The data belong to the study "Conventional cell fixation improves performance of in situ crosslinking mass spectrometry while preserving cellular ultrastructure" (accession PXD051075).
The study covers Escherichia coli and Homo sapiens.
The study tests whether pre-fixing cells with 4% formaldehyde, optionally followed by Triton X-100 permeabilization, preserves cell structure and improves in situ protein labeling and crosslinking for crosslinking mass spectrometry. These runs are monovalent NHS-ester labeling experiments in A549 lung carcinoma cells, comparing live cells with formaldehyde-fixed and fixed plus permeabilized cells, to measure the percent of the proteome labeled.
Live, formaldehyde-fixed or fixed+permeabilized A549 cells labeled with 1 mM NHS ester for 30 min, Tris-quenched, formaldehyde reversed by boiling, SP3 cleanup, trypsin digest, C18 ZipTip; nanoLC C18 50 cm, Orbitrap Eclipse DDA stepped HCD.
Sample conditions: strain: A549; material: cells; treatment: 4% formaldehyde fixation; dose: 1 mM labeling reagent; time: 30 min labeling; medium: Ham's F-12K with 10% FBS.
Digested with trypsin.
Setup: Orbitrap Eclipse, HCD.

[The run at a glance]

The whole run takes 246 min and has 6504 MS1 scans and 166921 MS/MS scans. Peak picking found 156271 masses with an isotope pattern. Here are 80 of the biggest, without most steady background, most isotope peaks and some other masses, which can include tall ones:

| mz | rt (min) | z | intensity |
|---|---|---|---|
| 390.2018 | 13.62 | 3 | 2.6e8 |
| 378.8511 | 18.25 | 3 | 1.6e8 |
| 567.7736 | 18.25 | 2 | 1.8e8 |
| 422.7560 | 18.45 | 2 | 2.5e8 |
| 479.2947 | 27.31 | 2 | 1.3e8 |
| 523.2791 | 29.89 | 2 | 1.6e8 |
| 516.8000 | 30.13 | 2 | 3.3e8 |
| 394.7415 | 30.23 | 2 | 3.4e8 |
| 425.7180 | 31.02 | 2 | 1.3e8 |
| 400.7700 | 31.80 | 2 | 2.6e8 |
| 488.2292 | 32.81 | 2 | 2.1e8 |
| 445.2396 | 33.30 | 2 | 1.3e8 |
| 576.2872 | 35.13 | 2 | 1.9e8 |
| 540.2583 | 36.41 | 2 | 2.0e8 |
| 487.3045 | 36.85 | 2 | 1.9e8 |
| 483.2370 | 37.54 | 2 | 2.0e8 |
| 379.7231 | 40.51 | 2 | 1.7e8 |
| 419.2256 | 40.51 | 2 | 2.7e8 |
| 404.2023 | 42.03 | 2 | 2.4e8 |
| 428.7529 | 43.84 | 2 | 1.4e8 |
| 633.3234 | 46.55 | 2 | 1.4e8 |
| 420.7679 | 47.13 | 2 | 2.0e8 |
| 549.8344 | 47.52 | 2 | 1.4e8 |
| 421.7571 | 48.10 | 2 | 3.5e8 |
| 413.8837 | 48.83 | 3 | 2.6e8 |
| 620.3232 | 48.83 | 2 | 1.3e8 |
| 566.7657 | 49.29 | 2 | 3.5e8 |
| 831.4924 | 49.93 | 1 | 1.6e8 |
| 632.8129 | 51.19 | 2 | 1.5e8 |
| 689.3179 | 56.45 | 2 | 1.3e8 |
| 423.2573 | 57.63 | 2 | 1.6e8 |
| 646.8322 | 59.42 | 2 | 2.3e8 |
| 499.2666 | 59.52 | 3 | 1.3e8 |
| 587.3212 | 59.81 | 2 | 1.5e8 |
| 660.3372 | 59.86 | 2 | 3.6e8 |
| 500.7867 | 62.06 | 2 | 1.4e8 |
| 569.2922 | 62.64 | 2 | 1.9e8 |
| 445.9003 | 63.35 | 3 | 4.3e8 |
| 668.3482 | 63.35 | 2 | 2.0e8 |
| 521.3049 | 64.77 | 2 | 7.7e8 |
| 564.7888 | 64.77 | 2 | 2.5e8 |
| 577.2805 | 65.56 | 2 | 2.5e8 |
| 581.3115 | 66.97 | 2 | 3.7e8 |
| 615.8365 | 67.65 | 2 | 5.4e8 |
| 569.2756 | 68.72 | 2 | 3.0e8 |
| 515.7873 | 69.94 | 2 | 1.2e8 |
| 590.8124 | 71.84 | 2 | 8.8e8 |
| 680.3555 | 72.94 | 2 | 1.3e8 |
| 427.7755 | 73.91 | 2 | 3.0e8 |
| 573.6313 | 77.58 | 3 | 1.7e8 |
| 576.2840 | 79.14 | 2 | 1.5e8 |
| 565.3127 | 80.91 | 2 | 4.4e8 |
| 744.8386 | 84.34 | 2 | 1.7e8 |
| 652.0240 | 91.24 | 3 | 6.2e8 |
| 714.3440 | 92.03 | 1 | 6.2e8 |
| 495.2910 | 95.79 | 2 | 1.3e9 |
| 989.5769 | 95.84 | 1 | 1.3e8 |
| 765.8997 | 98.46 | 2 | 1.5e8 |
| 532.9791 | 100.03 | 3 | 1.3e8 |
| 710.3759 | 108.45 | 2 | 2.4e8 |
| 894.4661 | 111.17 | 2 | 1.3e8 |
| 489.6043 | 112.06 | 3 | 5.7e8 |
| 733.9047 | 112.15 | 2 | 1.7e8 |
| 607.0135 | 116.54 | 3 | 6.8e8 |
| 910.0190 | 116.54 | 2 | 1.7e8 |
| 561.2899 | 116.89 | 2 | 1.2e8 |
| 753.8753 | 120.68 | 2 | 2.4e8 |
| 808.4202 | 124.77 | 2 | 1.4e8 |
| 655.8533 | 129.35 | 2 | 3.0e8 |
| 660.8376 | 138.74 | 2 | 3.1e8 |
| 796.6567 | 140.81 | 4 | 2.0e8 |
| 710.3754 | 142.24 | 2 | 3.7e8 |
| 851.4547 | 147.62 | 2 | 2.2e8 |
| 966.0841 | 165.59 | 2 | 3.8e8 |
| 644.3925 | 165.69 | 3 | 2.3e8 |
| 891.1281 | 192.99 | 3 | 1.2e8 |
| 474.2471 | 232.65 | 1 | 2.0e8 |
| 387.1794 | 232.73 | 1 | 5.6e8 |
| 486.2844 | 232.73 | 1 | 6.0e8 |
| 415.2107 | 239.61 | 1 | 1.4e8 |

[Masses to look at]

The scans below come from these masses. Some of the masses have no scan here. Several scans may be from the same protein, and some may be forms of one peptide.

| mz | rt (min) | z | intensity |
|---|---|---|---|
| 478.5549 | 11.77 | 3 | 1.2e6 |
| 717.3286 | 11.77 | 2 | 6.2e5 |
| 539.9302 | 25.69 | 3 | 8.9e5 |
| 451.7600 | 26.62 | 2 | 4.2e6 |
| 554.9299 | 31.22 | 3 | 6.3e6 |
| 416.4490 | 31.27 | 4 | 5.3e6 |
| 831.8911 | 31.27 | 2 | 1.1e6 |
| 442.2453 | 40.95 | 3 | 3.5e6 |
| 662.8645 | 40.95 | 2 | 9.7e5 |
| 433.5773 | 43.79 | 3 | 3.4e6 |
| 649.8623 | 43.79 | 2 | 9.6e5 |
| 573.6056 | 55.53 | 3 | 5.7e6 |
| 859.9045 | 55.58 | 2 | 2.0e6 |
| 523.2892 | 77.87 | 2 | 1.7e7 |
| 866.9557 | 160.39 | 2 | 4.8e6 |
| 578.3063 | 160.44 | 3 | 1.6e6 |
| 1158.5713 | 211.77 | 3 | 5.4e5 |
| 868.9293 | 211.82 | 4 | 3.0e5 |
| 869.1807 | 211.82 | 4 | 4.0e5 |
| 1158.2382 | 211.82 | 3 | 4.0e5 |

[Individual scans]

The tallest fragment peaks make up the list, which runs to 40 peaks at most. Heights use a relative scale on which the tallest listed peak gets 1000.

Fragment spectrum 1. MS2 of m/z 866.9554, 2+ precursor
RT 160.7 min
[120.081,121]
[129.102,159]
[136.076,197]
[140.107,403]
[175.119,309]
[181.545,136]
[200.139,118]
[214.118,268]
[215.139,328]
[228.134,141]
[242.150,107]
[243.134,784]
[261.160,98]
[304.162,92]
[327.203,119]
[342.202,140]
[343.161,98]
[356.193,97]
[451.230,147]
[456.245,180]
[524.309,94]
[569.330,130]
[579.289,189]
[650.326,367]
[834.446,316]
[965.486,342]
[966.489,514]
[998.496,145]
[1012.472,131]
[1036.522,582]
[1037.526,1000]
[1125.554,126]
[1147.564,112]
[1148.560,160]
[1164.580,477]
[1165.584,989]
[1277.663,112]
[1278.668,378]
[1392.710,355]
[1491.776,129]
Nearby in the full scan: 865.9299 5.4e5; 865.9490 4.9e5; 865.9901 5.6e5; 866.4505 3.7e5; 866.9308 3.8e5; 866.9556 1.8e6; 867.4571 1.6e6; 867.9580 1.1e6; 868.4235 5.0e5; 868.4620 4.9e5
Proposed sequence: LEVNLQAMK(+56.03)AQFER (90%)
Protein: Myosin-9 (MYH9, P35579)
Annotation:
120.081 → imm(F)
175.119 → y1
200.139 → internal NL-CO
214.118 → internal VN
215.139 → a2
228.134 → internal NL
242.150 → internal LQ
243.134 → b2
304.162 → y2
327.203 → internal VNL
342.202 → b3
343.161 → internal EVN
356.193 → internal NLQ
451.230 → y3
456.245 → b4
569.330 → b5
579.289 → y4
650.326 → y5
834.446 → y6
965.486 → y7
1036.522 → y8
1147.564 → y9-NH3
1164.580 → y9
1277.663 → y10

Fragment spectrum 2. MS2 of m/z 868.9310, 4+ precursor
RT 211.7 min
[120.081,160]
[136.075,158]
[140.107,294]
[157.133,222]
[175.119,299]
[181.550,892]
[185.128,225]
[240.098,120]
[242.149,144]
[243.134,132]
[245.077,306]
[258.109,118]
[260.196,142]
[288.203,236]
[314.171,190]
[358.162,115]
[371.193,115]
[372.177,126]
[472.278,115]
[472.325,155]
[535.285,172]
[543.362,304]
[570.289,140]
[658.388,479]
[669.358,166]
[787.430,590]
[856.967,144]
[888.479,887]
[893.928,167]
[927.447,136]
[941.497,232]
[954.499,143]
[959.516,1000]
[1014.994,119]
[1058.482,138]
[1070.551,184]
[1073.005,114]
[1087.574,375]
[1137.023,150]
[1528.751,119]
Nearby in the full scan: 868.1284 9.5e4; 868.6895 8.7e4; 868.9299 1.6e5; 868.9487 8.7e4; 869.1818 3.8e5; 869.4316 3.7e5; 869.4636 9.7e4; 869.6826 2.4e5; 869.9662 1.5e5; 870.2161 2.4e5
Proposed sequence: ALEQQVEEMKTQLEELEDELQATEDAK(+56.03)LR (90%)
Protein: Myosin-9 (MYH9, P35579)
Annotation:
157.133 → a2
175.119 → y1
185.128 → b2
240.098 → internal EQ-H2O
242.149 → internal QL
243.134 → internal LE
245.077 → internal ED
258.109 → internal EQ
288.203 → y2
314.171 → b3
358.162 → internal VEE
371.193 → internal LEQ
372.177 → internal LEE
472.325 → y3
535.285 → y9-H2O 2+
543.362 → y4
570.289 → b5
658.388 → y5
669.358 → b6
787.430 → y6
888.479 → y7
893.928 → b15 2+
927.447 → b8
941.497 → y8-H2O
959.516 → y8
1014.994 → b17 2+
1058.482 → b9
1070.551 → y9-NH3
1087.574 → y9
1137.023 → b19 2+

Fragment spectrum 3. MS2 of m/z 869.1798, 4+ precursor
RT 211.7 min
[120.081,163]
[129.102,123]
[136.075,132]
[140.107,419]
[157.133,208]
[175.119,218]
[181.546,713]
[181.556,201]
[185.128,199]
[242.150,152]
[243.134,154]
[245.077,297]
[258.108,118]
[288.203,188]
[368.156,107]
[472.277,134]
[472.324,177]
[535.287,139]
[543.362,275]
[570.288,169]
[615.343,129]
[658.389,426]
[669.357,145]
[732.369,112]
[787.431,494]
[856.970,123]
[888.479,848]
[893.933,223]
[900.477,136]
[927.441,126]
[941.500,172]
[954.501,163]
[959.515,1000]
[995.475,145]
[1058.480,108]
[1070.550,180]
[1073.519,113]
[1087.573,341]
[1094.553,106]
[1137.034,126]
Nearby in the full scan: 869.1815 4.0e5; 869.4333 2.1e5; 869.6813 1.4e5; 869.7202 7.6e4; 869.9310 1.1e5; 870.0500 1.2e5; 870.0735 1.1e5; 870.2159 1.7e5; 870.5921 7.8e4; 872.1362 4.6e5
Proposed sequence: ALEQQVEEMKTQLEELEDELQATEDAK(+56.03)LR with an M+1 precursor (90%)
Protein: Myosin-9 (MYH9, P35579)
Annotation:
157.133 → a2
175.119 → y1
185.128 → b2
242.150 → internal QL
243.134 → internal LE
245.077 → internal ED
258.108 → internal EQ
288.203 → y2
472.324 → y3
535.287 → y9-H2O 2+
543.362 → y4
570.288 → b5
658.389 → y5
669.357 → b6
787.431 → y6
888.479 → y7
893.933 → b15 2+
927.441 → b8
941.500 → y8-H2O
959.515 → y8
1058.480 → b9
1070.550 → y9-NH3
1087.573 → y9
1137.034 → b19 2+

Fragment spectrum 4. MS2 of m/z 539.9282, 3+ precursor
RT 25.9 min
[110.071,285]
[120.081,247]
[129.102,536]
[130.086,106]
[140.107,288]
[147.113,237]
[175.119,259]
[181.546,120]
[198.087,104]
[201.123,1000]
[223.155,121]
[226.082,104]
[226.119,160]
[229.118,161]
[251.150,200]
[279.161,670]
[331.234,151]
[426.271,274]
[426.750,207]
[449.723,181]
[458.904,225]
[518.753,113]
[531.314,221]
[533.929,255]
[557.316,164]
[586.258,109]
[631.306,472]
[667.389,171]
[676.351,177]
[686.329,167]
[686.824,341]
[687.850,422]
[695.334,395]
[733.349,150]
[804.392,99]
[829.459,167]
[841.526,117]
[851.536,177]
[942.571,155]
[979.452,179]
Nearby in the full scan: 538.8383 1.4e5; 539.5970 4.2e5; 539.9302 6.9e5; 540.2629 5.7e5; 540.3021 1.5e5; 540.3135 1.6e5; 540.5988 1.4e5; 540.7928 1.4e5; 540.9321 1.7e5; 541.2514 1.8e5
Proposed sequence: DLQGRDEQSEEK(+56.03)K (40%)
Protein: Myosin-9 (MYH9, P35579), if the peptide is right
Annotation:
129.102 → y1-H2O
130.086 → y1-NH3
147.113 → y1
201.123 → a2
229.118 → b2
331.234 → y2
533.929 → parent-H2O 3+
631.306 → y10 2+
676.351 → y5
686.329 → y11-H2O 2+
686.824 → y11-NH3 2+
695.334 → y11 2+

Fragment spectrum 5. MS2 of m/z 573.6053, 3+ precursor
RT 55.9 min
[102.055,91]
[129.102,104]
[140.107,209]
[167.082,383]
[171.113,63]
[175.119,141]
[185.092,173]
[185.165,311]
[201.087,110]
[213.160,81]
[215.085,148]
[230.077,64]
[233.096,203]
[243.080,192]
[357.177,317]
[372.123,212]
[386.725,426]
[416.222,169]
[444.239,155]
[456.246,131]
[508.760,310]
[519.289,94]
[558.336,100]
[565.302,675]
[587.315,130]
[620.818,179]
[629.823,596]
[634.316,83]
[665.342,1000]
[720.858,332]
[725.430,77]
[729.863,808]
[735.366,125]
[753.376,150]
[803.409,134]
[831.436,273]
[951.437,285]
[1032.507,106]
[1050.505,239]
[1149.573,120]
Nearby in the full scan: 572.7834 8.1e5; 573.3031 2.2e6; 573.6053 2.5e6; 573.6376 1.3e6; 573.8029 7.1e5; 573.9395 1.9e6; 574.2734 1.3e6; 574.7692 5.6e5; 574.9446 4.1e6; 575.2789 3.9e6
Proposed sequence: EMEAELEDERK(+56.03)QR (80%)
Protein: Myosin-9 (MYH9, P35579), if the peptide is right
Annotation:
102.055 → a1
175.119 → y1
201.087 → internal EA
233.096 → a2
243.080 → b2-H2O
372.123 → b3-H2O
386.725 → y5 2+
444.239 → y6 2+
508.760 → y7 2+
565.302 → y8 2+
620.818 → y9-H2O 2+
629.823 → y9 2+
665.342 → y10 2+
720.858 → y11-H2O 2+
729.863 → y11 2+

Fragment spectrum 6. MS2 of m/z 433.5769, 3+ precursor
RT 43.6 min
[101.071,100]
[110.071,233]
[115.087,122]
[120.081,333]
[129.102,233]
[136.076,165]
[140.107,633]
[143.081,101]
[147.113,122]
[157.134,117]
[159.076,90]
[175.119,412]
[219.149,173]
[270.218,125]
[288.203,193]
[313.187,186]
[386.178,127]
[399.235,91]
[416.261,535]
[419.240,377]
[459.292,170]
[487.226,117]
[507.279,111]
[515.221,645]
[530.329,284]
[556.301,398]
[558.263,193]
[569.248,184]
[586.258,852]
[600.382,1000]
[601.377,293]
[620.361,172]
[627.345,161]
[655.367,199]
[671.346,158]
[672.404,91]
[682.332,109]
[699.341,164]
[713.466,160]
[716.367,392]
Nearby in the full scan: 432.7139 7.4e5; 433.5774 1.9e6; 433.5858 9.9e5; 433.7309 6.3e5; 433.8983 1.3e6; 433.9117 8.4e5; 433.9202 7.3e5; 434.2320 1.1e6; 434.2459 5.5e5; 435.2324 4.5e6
Proposed sequence: NRDEAIK(+56.03)QLR (90%)
Protein: Myosin-9 (MYH9, P35579)
Annotation:
101.071 → imm(Q)
175.119 → y1
288.203 → y2
313.187 → internal K(+56.03)Q
386.178 → b3
399.235 → y3-NH3
416.261 → y3
487.226 → a4
515.221 → b4
558.263 → a5
586.258 → b5
600.382 → y4
671.346 → a6
699.341 → b6
713.466 → y5

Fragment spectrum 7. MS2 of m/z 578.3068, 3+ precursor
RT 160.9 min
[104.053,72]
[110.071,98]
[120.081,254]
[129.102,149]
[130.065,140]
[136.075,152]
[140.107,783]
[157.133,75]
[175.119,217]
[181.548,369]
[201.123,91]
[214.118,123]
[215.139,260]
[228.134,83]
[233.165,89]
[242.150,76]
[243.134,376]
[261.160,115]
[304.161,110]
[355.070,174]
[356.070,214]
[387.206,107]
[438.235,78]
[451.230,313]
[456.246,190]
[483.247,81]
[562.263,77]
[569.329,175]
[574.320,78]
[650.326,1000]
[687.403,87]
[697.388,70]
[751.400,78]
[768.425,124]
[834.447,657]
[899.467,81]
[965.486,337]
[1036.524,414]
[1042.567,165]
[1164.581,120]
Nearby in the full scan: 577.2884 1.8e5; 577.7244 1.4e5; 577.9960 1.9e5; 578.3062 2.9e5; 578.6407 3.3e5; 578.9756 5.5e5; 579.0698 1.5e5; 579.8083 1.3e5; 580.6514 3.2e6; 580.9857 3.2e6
Same neutral mass as scan 1, in a different charge state and at about the same time. Shared peaks include scan 1's y1, y2, y3, y5, y6, y7, y8 and y9.
Proposed sequence: LEVNLQAMK(+56.03)AQFER (90%)
Protein: Myosin-9 (MYH9, P35579)
Annotation:
104.053 → imm(M)
120.081 → imm(F)
175.119 → y1
214.118 → internal VN
215.139 → a2
228.134 → internal NL
242.150 → internal LQ
243.134 → b2
304.161 → y2
387.206 → internal AMK(+56.03)
438.235 → b4-H2O
451.230 → y3
456.246 → b4
483.247 → y7 2+
562.263 → y4-NH3
569.329 → b5
650.326 → y5
697.388 → b6
751.400 → b7-NH3
768.425 → b7
834.447 → y6
899.467 → b8
965.486 → y7
1036.524 → y8
1164.581 → y9

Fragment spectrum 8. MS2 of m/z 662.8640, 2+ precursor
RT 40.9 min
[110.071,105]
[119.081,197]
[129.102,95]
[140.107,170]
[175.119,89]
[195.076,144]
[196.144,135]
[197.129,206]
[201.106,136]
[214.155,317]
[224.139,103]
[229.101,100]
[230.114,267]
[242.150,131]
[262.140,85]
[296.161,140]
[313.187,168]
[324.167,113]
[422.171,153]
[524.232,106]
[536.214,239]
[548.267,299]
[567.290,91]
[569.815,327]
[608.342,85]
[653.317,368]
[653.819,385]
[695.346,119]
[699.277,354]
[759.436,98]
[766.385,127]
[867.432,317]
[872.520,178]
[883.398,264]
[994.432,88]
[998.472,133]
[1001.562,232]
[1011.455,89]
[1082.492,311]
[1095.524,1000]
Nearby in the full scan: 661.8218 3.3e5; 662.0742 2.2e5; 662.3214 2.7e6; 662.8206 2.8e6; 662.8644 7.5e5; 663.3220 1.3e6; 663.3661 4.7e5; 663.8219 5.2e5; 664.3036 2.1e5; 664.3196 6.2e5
Proposed sequence: SVHELEK(+56.03)SK(+56.03)R (85%)
Protein: Myosin-9 (MYH9, P35579)
Annotation:
110.071 → imm(H)
175.119 → y1
324.167 → b3
567.290 → b9-NH3 2+
569.815 → y8 2+
759.436 → y5
872.520 → y6
1001.562 → y7

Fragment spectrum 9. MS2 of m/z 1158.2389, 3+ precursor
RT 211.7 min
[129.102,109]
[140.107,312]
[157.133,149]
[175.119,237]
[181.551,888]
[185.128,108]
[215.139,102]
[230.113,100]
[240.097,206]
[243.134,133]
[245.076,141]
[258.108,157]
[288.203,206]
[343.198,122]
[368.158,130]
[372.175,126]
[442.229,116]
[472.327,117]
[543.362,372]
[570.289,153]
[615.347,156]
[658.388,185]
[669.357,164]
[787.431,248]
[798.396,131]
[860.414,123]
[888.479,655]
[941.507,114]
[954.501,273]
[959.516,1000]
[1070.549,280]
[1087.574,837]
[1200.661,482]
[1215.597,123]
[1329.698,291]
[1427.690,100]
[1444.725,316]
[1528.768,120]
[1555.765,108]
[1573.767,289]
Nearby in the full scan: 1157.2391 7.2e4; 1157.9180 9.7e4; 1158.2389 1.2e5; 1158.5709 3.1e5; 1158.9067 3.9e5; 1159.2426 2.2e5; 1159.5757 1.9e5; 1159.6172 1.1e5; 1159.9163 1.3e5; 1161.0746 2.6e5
The same neutral mass as scan 2, at another charge and at about the same time. The peaks in common include that scan's y2, y3, y4, y5, y6, y7, y8 and y9.
Proposed sequence: ALEQQVEEMKTQLEELEDELQATEDAK(+56.03)LR (90%)
Protein: Myosin-9 (MYH9, P35579)
Annotation:
157.133 → a2
175.119 → y1
185.128 → b2
215.139 → internal LE-CO
230.113 → internal TQ
240.097 → internal EQ-H2O
243.134 → internal LE
245.076 → internal ED
258.108 → internal EQ
288.203 → y2
343.198 → internal TQL
372.175 → internal LEE
442.229 → b4
472.327 → y3
543.362 → y4
570.289 → b5
658.388 → y5
669.357 → b6
787.431 → y6
798.396 → b7
888.479 → y7
941.507 → y8-H2O
959.516 → y8
1070.549 → y9-NH3
1087.574 → y9
1200.661 → y10
1329.698 → y11
1427.690 → y12-NH3
1444.725 → y12
1528.768 → b13
1555.765 → y13-H2O
1573.767 → y13

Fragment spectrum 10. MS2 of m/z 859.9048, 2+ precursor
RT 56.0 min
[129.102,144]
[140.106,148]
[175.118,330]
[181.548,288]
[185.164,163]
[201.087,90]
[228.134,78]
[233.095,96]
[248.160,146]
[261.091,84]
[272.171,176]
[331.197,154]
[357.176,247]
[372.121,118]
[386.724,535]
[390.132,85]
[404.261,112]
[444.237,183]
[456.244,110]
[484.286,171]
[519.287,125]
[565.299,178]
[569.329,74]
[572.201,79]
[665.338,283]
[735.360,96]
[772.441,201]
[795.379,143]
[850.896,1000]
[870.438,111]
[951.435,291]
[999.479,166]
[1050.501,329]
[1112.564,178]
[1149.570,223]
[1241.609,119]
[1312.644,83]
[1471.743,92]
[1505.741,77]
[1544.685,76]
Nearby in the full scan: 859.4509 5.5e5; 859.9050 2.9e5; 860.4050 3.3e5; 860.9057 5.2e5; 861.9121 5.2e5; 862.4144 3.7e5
Proposed sequence: EMEAELEDERK(+56.03)QR (90%)
Protein: Myosin-9 (MYH9, P35579)
Annotation:
175.118 → y1
201.087 → internal EA
233.095 → a2
261.091 → b2
372.121 → b3-H2O
390.132 → b3
444.237 → y6 2+
565.299 → y8 2+
572.201 → b5-H2O
665.338 → y10 2+
772.441 → y5
795.379 → y12 2+
850.896 → parent-H2O 2+
870.438 → y6-NH3
999.479 → y7-NH3
1112.564 → y8-NH3
1241.609 → y9-NH3
1312.644 → y10-NH3
1544.685 → b12

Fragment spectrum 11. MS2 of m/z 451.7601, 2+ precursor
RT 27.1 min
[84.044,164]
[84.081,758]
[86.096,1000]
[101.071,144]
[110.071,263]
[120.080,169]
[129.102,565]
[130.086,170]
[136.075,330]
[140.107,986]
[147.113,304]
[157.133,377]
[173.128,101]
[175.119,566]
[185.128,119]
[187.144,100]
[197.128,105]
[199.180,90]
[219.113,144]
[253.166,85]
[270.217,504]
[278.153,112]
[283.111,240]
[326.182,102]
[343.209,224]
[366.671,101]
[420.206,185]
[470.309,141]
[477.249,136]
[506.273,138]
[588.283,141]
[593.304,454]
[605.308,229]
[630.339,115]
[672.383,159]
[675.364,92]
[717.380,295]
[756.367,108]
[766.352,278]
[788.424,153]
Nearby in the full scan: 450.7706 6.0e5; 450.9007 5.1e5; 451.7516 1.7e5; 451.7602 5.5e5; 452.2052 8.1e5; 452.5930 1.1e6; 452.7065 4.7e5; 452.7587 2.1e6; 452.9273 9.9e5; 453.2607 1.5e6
Proposed sequence: K(+56.03)LQAQMK (70%)
Protein: Myosin-9 (MYH9, P35579) (or a close relative), if the peptide is right
Annotation:
84.044 → imm(Q-NH3)
84.081 → imm(K-NH3)
86.096 → imm(L/I)
101.071 → imm(Q)
129.102 → y1-H2O
130.086 → y1-NH3
147.113 → y1
157.133 → a1
270.217 → a2
278.153 → y2
477.249 → y4
588.283 → y5-NH3
605.308 → y5

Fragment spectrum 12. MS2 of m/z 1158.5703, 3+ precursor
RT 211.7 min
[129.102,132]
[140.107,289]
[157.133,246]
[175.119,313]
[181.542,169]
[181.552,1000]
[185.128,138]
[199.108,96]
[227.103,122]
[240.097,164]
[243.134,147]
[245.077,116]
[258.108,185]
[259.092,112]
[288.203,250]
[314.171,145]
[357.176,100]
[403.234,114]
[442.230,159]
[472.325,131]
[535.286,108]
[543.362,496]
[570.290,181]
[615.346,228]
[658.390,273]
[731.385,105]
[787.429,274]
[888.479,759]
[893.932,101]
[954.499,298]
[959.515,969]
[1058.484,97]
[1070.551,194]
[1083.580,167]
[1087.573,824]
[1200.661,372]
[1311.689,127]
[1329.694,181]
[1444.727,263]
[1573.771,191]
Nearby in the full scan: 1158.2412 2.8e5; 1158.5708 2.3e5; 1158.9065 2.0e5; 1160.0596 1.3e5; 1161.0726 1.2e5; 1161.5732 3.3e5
Proposed sequence: ALEQQVEEMKTQLEELEDELQATEDAK(+56.03)LR with an M+1 precursor (90%)
Protein: Myosin-9 (MYH9, P35579)
Annotation:
157.133 → a2
175.119 → y1
185.128 → b2
240.097 → internal EQ-H2O
243.134 → internal LE
245.077 → internal ED
258.108 → internal EQ
259.092 → internal EE
288.203 → y2
314.171 → b3
357.176 → internal QVE
442.230 → b4
472.325 → y3
535.286 → y9-H2O 2+
543.362 → y4
570.290 → b5
658.390 → y5
787.429 → y6
888.479 → y7
893.932 → b15 2+
959.515 → y8
1058.484 → b9
1070.551 → y9-NH3
1087.573 → y9
1200.661 → y10
1311.689 → y11-H2O
1329.694 → y11
1444.727 → y12
1573.771 → y13

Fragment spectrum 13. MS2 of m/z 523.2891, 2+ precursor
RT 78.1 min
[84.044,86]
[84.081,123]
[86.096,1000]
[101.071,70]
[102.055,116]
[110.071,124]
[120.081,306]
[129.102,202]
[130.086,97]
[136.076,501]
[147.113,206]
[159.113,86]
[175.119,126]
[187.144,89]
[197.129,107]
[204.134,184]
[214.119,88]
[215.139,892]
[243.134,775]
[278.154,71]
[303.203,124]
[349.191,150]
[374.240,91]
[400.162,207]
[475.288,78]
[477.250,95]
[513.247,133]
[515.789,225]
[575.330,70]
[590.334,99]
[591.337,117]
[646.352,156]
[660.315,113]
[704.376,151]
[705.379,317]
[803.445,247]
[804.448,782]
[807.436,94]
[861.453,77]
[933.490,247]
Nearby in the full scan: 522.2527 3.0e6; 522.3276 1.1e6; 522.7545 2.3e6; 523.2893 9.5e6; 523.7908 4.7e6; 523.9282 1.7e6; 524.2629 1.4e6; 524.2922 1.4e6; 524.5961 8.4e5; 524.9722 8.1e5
Relative to scan 1, the neutral mass is about 687.33 Da lighter. Recurring here: that scan's b2. Shifted by that mass: scan 1's y6 to 147.113 (y1 here), y7 to 278.154 (y2 here), y8 to 349.191 (y3 here), y9 to 477.250 (y4 here), y10 to 590.334 (y5 here).
Proposed sequence: LEVNLQAMK (99%)
Protein: Myosin-9 (MYH9, P35579)
Annotation:
84.044 → imm(E-H2O)
84.081 → imm(K-NH3)
86.096 → imm(L/I)
101.071 → imm(Q)
102.055 → imm(E)
129.102 → y1-H2O
130.086 → y1-NH3
147.113 → y1
214.119 → internal VN
215.139 → a2
243.134 → b2
278.154 → y2
349.191 → y3
477.250 → y4
590.334 → y5
704.376 → y6
803.445 → y7

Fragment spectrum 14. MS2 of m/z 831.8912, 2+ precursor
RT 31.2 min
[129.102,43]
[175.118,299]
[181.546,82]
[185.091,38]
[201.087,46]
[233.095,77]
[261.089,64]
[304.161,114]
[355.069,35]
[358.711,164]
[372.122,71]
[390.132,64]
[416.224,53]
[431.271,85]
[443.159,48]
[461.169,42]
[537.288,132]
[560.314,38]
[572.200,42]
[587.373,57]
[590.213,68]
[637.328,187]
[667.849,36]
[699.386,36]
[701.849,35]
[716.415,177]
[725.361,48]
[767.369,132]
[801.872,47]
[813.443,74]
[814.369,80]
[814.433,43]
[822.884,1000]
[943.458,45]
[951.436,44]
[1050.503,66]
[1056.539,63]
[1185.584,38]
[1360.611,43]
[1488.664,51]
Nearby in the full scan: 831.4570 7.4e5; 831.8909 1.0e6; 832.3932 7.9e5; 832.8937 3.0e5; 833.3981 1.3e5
Against scan 10, the neutral mass is about 56.03 Da lighter. The peaks in common include that scan's b2, b3 and y1. Shifted by that mass, divided by the ion's charge: scan 10's b12 to 1488.664, y5 to 716.415, y6 2+ to 416.224, y8 2+ to 537.288, y10 2+ to 637.328.
Proposed sequence: EMEAELEDERKQR (99%)
Protein: Myosin-9 (MYH9, P35579)
Annotation:
175.118 → y1
201.087 → internal EA
233.095 → a2
261.089 → b2
372.122 → b3-H2O
390.132 → b3
416.224 → y6 2+
431.271 → y3
443.159 → b4-H2O
461.169 → b4
537.288 → y8 2+
572.200 → b5-H2O
587.373 → y4
590.213 → b5
637.328 → y10 2+
699.386 → y5-NH3
701.849 → y11 2+
716.415 → y5
767.369 → y12 2+
822.884 → parent-H2O 2+
943.458 → y7-NH3
1056.539 → y8-NH3
1185.584 → y9-NH3
1360.611 → b11
1488.664 → b12

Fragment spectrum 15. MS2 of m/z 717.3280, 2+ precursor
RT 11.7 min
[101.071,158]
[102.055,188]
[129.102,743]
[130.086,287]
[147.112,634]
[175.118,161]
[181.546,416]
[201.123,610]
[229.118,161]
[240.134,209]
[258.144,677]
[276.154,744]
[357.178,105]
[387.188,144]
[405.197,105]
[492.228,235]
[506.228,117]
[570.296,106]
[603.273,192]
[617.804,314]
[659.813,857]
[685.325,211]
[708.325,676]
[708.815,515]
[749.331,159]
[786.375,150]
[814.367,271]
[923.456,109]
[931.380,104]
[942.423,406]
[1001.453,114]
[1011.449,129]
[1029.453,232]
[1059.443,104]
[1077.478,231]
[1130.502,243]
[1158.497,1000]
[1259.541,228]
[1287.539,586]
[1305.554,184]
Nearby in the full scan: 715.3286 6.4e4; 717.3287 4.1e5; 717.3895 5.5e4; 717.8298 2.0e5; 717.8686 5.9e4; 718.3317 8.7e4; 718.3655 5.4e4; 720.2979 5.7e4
Proposed sequence: DLQGRDEQSEEK (99%)
Protein: Myosin-9 (MYH9, P35579)
Annotation:
101.071 → imm(Q)
102.055 → imm(E)
129.102 → y1-H2O
130.086 → y1-NH3
147.112 → y1
201.123 → a2
229.118 → b2
258.144 → y2-H2O
276.154 → y2
357.178 → b3
387.188 → y3-H2O
405.197 → y3
492.228 → y4
506.228 → b9-H2O 2+
570.296 → b5
603.273 → y10 2+
659.813 → y11 2+
685.325 → b6
708.325 → parent-H2O 2+
708.815 → parent-NH3 2+
749.331 → y6
786.375 → a7
814.367 → b7
942.423 → b8
1011.449 → b9-H2O
1029.453 → b9
1077.478 → y9
1130.502 → a10
1158.497 → b10
1259.541 → a11
1287.539 → b11

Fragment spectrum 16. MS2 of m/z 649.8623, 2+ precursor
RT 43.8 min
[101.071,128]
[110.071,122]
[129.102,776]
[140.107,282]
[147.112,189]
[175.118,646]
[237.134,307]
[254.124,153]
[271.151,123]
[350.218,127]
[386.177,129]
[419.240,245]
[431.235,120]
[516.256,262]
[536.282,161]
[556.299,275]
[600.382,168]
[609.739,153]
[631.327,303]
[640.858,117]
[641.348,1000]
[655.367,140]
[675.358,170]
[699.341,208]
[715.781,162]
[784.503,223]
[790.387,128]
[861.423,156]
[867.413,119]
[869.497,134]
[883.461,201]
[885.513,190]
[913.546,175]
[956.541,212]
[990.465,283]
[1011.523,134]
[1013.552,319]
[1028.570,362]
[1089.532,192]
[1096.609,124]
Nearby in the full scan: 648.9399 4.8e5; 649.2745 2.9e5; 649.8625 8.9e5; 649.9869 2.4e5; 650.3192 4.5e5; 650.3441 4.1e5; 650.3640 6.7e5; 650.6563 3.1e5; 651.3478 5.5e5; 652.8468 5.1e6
Same neutral mass as scan 6, at another charge and at about the same time. Shared peaks include scan 6's b3, b6, y1 and y4.
Proposed sequence: NRDEAIK(+56.03)QLR (90%)
Protein: Myosin-9 (MYH9, P35579)
Annotation:
101.071 → imm(Q)
175.118 → y1
254.124 → b2-NH3
271.151 → b2
386.177 → b3
600.382 → y4
640.858 → parent-H2O 2+
641.348 → parent-NH3 2+
699.341 → b6
784.503 → y6
883.461 → b7
913.546 → y7
1011.523 → b8
1028.570 → y8

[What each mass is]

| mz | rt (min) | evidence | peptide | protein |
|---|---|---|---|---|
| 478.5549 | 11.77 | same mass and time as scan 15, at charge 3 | DLQGRDEQSEEK | MYH9 |
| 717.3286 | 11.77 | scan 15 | DLQGRDEQSEEK | MYH9 |
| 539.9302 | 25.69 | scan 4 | DLQGRDEQSEEK(+56.03)K (only a guess) | MYH9, if the peptide is right |
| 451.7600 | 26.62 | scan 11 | K(+56.03)LQAQMK (uncertain) | MYH9 (or a close relative), if the peptide is right |
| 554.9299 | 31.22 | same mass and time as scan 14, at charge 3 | EMEAELEDERKQR | MYH9 |
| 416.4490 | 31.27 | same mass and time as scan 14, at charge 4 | EMEAELEDERKQR | MYH9 |
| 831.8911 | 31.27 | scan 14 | EMEAELEDERKQR | MYH9 |
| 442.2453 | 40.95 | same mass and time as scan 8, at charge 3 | SVHELEK(+56.03)SK(+56.03)R | MYH9 |
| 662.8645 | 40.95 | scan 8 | SVHELEK(+56.03)SK(+56.03)R | MYH9 |
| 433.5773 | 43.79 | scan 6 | NRDEAIK(+56.03)QLR | MYH9 |
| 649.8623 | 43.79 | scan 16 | NRDEAIK(+56.03)QLR | MYH9 |
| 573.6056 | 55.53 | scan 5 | EMEAELEDERK(+56.03)QR (uncertain) | MYH9, if the peptide is right |
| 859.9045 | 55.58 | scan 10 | EMEAELEDERK(+56.03)QR | MYH9 |
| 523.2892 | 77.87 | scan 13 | LEVNLQAMK | MYH9 |
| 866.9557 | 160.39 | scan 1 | LEVNLQAMK(+56.03)AQFER | MYH9 |
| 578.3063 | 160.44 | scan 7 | LEVNLQAMK(+56.03)AQFER | MYH9 |
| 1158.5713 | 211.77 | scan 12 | ALEQQVEEMKTQLEELEDELQATEDAK(+56.03)LR with an M+1 precursor | MYH9 |
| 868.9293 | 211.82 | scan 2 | ALEQQVEEMKTQLEELEDELQATEDAK(+56.03)LR | MYH9 |
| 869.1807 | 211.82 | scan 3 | ALEQQVEEMKTQLEELEDELQATEDAK(+56.03)LR with an M+1 precursor | MYH9 |
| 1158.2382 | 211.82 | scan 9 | ALEQQVEEMKTQLEELEDELQATEDAK(+56.03)LR | MYH9 |

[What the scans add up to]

- Scans 1, 2, 3, 6, 7, 8, 9, 10, 12, 13, 14, 15 and 16: 7 peptides of Myosin-9 (MYH9, P35579). These scans cover residues 1519-1583, 1593-1605 and 1632-1641 of its 1960 residues. Scans 4, 5 and 11 may belong here too.